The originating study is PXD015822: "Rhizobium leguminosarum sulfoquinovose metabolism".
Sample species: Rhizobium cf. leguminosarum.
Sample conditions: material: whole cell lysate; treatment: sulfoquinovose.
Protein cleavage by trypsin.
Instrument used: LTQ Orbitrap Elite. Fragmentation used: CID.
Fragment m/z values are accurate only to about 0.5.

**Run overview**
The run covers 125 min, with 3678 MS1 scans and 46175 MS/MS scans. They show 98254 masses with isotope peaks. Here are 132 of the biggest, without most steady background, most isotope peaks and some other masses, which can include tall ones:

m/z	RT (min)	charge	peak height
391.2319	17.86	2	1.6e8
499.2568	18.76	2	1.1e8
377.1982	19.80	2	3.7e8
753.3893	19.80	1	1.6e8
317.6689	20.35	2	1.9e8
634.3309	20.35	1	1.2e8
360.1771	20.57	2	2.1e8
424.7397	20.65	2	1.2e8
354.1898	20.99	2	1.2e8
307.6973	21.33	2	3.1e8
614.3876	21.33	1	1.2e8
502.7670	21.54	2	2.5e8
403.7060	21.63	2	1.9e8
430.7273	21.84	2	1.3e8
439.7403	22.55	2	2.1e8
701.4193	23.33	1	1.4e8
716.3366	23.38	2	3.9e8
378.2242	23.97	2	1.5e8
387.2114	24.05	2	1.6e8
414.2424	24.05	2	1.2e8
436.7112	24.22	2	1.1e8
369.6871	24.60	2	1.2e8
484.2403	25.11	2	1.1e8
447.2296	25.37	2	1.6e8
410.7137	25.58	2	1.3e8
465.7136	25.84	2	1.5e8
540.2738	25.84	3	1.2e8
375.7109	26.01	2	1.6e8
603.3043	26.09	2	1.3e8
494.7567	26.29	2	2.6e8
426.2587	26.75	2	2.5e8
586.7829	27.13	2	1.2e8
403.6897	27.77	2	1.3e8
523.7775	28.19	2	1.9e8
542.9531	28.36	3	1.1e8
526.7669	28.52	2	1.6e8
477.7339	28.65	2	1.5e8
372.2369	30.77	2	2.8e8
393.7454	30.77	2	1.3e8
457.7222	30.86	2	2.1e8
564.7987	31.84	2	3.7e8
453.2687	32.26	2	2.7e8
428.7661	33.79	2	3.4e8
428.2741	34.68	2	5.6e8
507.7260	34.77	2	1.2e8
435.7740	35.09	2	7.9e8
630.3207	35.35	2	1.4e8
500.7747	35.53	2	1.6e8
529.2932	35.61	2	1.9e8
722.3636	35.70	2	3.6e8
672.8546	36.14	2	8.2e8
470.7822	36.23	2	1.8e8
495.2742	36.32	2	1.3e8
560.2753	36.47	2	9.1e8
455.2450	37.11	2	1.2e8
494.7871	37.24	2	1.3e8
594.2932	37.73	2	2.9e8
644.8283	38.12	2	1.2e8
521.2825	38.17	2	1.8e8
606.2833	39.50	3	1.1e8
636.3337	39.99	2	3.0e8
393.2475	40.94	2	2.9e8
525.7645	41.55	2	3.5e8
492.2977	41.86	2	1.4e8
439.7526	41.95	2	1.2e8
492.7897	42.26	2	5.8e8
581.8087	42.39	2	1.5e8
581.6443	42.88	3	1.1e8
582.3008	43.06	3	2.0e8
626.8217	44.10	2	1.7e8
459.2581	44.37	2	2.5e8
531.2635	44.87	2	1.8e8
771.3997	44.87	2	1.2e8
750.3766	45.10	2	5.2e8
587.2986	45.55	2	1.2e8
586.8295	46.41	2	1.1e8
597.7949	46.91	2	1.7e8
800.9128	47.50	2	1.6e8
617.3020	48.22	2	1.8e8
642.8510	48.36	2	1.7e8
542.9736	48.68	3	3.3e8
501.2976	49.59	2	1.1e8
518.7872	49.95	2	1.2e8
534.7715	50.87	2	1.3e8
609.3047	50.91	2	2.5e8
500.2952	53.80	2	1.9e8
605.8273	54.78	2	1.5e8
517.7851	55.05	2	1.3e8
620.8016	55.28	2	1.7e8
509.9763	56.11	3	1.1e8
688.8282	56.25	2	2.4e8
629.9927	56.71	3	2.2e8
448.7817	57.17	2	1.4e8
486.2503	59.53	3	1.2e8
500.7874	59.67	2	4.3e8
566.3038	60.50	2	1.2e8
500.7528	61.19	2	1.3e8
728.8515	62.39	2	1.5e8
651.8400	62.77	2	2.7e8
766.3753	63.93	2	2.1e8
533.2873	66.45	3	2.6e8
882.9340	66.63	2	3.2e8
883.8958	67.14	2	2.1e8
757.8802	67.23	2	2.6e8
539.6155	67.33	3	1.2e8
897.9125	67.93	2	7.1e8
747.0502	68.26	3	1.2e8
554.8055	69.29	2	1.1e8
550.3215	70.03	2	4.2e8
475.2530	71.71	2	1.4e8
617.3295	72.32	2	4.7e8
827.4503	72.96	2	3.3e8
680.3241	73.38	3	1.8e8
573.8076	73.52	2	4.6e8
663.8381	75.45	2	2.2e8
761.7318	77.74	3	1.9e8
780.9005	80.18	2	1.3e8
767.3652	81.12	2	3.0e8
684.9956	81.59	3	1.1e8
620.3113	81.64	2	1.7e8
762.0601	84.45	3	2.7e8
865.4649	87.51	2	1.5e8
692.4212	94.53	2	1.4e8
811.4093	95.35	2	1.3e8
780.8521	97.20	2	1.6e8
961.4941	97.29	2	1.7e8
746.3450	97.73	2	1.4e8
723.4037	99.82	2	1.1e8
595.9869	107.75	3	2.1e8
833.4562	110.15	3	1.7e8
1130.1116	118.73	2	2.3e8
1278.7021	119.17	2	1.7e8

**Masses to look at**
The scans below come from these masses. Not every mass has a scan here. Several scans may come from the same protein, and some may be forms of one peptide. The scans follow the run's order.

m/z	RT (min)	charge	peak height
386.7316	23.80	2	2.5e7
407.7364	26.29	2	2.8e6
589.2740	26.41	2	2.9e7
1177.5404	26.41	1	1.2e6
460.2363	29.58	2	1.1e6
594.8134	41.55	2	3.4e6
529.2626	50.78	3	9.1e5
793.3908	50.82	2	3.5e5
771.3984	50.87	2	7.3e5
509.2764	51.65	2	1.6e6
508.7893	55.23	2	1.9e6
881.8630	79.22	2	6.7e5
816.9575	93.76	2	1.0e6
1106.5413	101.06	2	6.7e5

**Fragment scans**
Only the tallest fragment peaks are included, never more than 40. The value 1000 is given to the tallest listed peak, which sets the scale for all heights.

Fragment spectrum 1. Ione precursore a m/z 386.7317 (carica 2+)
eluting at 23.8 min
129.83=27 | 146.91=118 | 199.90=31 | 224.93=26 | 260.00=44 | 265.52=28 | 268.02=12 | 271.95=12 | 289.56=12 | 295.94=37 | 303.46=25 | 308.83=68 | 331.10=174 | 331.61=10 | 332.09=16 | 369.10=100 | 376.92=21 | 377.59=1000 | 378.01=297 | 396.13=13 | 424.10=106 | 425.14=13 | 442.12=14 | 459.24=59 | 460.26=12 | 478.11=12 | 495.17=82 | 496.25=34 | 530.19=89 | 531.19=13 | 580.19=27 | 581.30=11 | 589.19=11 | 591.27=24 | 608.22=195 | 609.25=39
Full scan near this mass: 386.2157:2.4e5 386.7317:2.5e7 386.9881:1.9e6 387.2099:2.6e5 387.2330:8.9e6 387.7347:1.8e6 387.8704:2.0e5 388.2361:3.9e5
Hits:
* ELAQAIK, probability 0.75
* EALQAIK, probability 0.20
Source protein: Small ribosomal subunit protein bS18 (rpsR, B5ZWC8, Rhizobium leguminosarum), if the peptide is right
Annotation (first sequence): 146.91 y1, 260.00 y2, 331.10 y3, 459.24 y4, 530.19 y5, 265.52 y5 2+, 224.93 b2-H2O, 295.94 b3-H2O, 424.10 b4-H2O, 495.17 b5-H2O, 608.22 b6-H2O, 377.59 precursor-H2O 2+, 460.26 y4 isotope, 531.19 y5 isotope

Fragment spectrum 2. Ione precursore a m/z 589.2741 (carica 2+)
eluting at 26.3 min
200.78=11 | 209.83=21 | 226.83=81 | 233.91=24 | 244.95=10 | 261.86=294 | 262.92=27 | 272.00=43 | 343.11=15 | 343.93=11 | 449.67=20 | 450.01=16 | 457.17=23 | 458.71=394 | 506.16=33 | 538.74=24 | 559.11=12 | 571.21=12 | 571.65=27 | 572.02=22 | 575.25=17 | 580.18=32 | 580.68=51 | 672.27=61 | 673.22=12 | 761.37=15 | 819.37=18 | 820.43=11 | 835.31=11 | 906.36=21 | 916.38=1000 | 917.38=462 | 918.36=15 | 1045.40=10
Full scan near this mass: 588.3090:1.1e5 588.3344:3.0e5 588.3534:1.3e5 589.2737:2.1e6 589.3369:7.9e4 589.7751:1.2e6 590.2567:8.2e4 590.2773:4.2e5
Hits:
* TC[Carbamidomethyl]PFSGANAPR, probability 0.99
Source protein: Small ribosomal subunit protein bS18 (rpsR, B5ZWC8, Rhizobium leguminosarum)
Annotation: 272.00 y2, 343.11 y3, 457.17 y4, 672.27 y7, 916.38 y9, 458.71 y9 2+, 538.74 y10 2+, 261.86 b2, 506.16 b4, 835.31 b8, 906.36 b9, 449.67 y9-H2O 2+, 233.91 a2, 580.18 precursor-H2O 2+, 673.22 y7 isotope, 917.38 y9 isotope

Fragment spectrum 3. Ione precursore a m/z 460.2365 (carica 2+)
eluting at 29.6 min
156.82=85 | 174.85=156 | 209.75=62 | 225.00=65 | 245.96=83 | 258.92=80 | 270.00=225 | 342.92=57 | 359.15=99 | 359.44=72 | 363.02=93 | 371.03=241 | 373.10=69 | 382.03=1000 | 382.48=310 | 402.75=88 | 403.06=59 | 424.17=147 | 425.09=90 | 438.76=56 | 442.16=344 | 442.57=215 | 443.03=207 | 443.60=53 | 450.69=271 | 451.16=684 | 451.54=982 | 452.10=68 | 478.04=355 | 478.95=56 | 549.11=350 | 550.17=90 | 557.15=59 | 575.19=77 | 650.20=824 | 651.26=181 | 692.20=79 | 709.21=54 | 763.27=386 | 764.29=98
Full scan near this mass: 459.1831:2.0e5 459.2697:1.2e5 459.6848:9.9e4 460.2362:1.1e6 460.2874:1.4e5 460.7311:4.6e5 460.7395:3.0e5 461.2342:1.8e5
Hits:
* GVITADGMR, probability 0.99
Source protein: D-amino-acid oxidase (A4A59_22210, A0A154IHQ8, Rhizobium leguminosarum)
Annotation: 174.85 y1, 363.02 y3, 478.04 y4, 549.11 y5, 650.20 y6, 763.27 y7, 382.03 y7 2+, 156.82 b2, 270.00 b3, 371.03 b4, 442.16 b5, 557.15 b6, 424.17 b5-H2O, 451.54 precursor-H2O 2+, 478.95 y4 isotope, 550.17 y5 isotope, 651.26 y6 isotope, 764.29 y7 isotope

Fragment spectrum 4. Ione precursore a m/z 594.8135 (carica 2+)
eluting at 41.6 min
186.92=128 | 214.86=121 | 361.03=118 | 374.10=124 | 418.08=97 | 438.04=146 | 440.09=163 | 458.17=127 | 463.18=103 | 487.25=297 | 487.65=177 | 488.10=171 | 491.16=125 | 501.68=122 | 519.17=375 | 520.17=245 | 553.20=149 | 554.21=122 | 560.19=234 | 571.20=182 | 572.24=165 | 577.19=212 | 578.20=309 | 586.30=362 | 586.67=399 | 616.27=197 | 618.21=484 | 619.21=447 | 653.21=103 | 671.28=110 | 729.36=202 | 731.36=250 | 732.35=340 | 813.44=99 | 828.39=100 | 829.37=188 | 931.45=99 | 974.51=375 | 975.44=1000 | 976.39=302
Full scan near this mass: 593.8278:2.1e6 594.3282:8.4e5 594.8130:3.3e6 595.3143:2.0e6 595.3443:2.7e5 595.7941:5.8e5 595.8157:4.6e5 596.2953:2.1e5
Hits:
* TLGGEIVTDAGR, probability 0.90
Source protein: D-amino-acid oxidase (A4A59_22210, A0A154IHQ8, Rhizobium leguminosarum)
Annotation: 418.08 y4, 519.17 y5, 618.21 y6, 731.36 y7, 974.51 y10, 487.65 y10 2+, 458.17 b5, 571.20 b6, 440.09 b5-H2O, 553.20 b6-H2O, 586.67 precursor-NH3 2+

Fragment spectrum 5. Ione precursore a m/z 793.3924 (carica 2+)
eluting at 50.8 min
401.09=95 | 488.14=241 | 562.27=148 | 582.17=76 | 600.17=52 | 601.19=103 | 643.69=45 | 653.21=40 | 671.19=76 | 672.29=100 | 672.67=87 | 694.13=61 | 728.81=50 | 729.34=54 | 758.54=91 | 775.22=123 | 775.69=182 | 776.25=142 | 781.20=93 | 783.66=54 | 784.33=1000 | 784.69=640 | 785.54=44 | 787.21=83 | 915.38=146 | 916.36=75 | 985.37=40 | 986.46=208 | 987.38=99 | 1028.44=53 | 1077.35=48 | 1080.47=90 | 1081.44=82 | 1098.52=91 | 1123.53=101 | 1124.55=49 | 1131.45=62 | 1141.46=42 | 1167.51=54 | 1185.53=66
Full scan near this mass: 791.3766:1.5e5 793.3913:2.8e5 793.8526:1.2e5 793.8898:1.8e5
Hits:
* ELGYHAQWLSPER, probability 0.99
Source protein: a variant or close relative of D-amino-acid oxidase (A4A59_22210, A0A154IHQ8, Rhizobium leguminosarum)
Annotation: 401.09 y3, 488.14 y4, 601.19 y5, 787.21 y6, 915.38 y7, 986.46 y8, 1123.53 y9, 562.27 y9 2+, 643.69 y10 2+, 672.29 y11 2+, 728.81 y12 2+, 600.17 b5, 671.19 b6, 985.37 b8, 1098.52 b9, 1185.53 b10, 582.17 b5-H2O, 653.21 b6-H2O, 781.20 b7-H2O, 1080.47 b9-H2O, 1167.51 b10-H2O, 784.33 precursor-H2O 2+, 916.36 y7 isotope, 987.38 y8 isotope, 1124.55 y9 isotope

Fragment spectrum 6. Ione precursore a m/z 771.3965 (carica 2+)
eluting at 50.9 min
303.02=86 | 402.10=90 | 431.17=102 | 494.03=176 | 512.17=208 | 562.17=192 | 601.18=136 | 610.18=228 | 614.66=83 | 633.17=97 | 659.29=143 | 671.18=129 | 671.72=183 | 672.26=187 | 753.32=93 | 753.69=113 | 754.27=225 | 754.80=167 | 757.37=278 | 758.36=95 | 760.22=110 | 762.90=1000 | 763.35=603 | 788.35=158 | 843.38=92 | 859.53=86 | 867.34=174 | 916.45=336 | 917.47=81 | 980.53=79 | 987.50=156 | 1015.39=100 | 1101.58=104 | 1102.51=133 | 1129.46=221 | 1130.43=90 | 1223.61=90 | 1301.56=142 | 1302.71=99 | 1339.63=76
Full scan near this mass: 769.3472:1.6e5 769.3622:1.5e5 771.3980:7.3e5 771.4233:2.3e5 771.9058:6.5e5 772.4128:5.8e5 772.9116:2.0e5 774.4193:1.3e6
Hits:
* TVLVNDGPLAN[Deamidated]GASGR, probability 0.85
Source protein: D-amino-acid oxidase (A4A59_22210, A0A154IHQ8, Rhizobium leguminosarum)
Annotation: 562.17 y6, 633.17 y7, 843.38 y9, 1015.39 y11, 1129.46 y12, 980.53 b10, 1223.61 b13, 1339.63 a15, 763.35 precursor-NH3 2+, 1130.43 y12 isotope

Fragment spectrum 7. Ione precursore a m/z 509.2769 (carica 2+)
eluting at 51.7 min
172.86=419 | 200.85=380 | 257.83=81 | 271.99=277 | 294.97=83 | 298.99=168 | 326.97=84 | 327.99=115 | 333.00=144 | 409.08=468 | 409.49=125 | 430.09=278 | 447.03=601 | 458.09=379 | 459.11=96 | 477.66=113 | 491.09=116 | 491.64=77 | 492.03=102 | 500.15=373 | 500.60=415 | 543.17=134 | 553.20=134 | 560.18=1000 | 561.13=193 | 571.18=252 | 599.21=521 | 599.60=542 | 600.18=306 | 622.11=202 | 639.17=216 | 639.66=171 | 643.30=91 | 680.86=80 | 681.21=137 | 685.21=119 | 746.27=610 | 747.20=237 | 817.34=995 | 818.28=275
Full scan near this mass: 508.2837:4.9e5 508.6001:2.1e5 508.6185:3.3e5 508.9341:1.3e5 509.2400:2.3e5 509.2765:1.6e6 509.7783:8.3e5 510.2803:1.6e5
Hits:
* SLAWLNSAR, probability 0.99
Source protein: D-amino-acid oxidase (A4A59_22210, A0A154IHQ8, Rhizobium leguminosarum)
Annotation: 333.00 y3, 447.03 y4, 560.18 y5, 746.27 y6, 817.34 y7, 409.08 y7 2+, 200.85 b2, 271.99 b3, 458.09 b4, 571.18 b5, 685.21 b6, 553.20 b5-H2O, 172.86 a2, 430.09 y4-NH3 or a4, 543.17 y5-NH3 or a5, 500.60 precursor-H2O 2+, 459.11 b4 isotope, 561.13 y5 isotope, 747.20 y6 isotope, 818.28 y7 isotope

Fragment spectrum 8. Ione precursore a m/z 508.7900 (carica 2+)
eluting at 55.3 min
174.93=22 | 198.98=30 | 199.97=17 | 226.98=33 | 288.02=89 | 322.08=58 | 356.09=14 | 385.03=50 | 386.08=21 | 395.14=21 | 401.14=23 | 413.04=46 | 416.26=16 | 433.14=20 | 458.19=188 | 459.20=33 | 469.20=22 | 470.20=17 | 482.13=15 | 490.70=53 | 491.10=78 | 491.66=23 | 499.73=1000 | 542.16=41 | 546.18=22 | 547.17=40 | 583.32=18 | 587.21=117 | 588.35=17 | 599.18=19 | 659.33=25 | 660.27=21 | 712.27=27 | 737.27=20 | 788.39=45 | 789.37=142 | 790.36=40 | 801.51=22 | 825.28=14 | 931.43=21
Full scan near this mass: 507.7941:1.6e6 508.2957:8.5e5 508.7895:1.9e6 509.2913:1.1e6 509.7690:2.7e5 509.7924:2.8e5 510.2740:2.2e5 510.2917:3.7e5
Hits:
* QSTLEGLLR, probability 0.95
Source protein: D-amino-acid oxidase (A4A59_22210, A0A154IHQ8, Rhizobium leguminosarum)
Annotation: 174.93 y1, 288.02 y2, 401.14 y3, 458.19 y4, 587.21 y5, 198.98 b2-NH3, 413.04 b4-NH3, 542.16 b5-NH3, 599.18 b6-NH3, 712.27 b7-NH3, 825.28 b8-NH3, 499.73 precursor-H2O 2+, 459.20 y4 isotope, 588.35 y5 isotope

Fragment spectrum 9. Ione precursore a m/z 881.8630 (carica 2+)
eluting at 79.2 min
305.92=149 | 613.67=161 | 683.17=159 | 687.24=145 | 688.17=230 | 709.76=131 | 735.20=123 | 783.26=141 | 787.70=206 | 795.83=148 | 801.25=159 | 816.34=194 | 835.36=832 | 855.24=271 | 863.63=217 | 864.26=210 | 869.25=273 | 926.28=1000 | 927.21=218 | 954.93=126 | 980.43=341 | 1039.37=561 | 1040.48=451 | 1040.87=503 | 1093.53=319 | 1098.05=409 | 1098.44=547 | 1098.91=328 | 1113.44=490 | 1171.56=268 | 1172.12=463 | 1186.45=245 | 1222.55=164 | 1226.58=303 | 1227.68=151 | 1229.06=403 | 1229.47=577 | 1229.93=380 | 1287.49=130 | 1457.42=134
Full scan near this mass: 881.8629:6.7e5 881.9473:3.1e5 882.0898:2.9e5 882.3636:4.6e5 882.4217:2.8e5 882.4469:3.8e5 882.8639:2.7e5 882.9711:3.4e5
Hits: unidentified

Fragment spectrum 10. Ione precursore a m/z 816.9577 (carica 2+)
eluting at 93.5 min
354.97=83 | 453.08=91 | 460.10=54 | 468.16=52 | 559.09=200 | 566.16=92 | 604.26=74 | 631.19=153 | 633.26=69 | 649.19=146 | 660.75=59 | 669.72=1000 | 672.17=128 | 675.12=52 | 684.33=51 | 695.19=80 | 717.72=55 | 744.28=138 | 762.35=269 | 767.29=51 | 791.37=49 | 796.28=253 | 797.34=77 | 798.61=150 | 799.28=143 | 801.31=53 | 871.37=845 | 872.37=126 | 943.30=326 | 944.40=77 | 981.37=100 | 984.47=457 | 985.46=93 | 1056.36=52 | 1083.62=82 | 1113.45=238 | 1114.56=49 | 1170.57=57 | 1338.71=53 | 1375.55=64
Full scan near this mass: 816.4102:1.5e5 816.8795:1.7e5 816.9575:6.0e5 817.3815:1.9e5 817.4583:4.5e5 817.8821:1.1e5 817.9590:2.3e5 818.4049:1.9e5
Hits:
* FFPASVLGPSGITAIR, probability 0.90
Source protein: 2-dehydro-3-deoxy-6-phosphogalactonate aldolase (A4A59_25190, A0A154IE40, Rhizobium leguminosarum)
Annotation: 460.10 y4, 871.37 y9, 984.47 y10, 1083.62 y11, 1170.57 y12, 1338.71 y14, 669.72 y14 2+, 649.19 b6, 762.35 b7, 796.28 y8-H2O, 660.75 y14-H2O 2+, 631.19 b6-H2O, 744.28 b7-H2O, 801.31 b8-H2O, 791.37 a8, 872.37 y9 isotope

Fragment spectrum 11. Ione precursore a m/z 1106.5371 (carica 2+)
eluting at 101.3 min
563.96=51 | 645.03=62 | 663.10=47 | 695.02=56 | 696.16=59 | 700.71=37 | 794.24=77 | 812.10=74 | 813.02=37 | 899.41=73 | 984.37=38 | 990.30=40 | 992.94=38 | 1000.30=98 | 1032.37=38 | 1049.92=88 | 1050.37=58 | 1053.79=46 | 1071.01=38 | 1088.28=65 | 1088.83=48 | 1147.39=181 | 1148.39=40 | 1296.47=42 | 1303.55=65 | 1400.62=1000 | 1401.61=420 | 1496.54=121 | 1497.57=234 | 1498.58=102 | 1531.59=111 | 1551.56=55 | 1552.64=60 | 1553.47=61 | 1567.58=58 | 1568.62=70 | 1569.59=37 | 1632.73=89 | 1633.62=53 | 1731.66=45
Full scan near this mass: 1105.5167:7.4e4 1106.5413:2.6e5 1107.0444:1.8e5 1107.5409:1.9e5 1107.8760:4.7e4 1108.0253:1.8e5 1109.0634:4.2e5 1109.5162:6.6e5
Hits:
* EYGMVTMPGVFTPTEALAAAR, probability 0.90
Source protein: 2-dehydro-3-deoxy-6-phosphogalactonate aldolase (A4A59_25190, A0A154IE40, Rhizobium leguminosarum)
Annotation: 899.41 y9, 1000.30 y10, 1147.39 y11, 1303.55 y13, 1400.62 y14, 700.71 y14 2+, 1531.59 y15, 1632.73 y16, 1731.66 y17, 812.10 b7, 663.10 b6-H2O, 794.24 b7-H2O, 813.02 b7 isotope, 1148.39 y11 isotope, 1401.61 y14 isotope, 1633.62 y16 isotope

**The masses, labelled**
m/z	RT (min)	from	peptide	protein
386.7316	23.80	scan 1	ELAQAIK (uncertain)	rpsR, if the peptide is right
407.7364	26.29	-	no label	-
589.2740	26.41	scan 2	TC[Carbamidomethyl]PFSGANAPR	rpsR
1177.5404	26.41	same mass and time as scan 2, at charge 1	TC[Carbamidomethyl]PFSGANAPR	rpsR
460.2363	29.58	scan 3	GVITADGMR	D-amino-acid oxidase (A0A154IHQ8)
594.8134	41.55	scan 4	TLGGEIVTDAGR	D-amino-acid oxidase (A0A154IHQ8)
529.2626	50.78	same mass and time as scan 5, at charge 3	ELGYHAQWLSPER	a variant or close relative of D-amino-acid oxidase (A0A154IHQ8)
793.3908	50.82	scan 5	ELGYHAQWLSPER	a variant or close relative of D-amino-acid oxidase (A0A154IHQ8)
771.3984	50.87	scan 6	TVLVNDGPLAN[Deamidated]GASGR	D-amino-acid oxidase (A0A154IHQ8)
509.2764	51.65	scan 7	SLAWLNSAR	D-amino-acid oxidase (A0A154IHQ8)
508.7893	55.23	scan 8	QSTLEGLLR	D-amino-acid oxidase (A0A154IHQ8)
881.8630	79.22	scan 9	no label	-
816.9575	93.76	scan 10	FFPASVLGPSGITAIR	2-dehydro-3-deoxy-6-phosphogalactonate aldolase (A0A154IE40)
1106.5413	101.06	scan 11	EYGMVTMPGVFTPTEALAAAR	2-dehydro-3-deoxy-6-phosphogalactonate aldolase (A0A154IE40)

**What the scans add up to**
- Scans 3, 4, 5, 6, 7 and 8: 6 peptides of D-amino-acid oxidase (A4A59_22210, A0A154IHQ8, Rhizobium leguminosarum) or of its close relatives.
- Scans 10 and 11: 2 peptides of 2-dehydro-3-deoxy-6-phosphogalactonate aldolase (A4A59_25190, A0A154IE40, Rhizobium leguminosarum). These scans cover residues 103-123 and 131-146 of its 213 residues.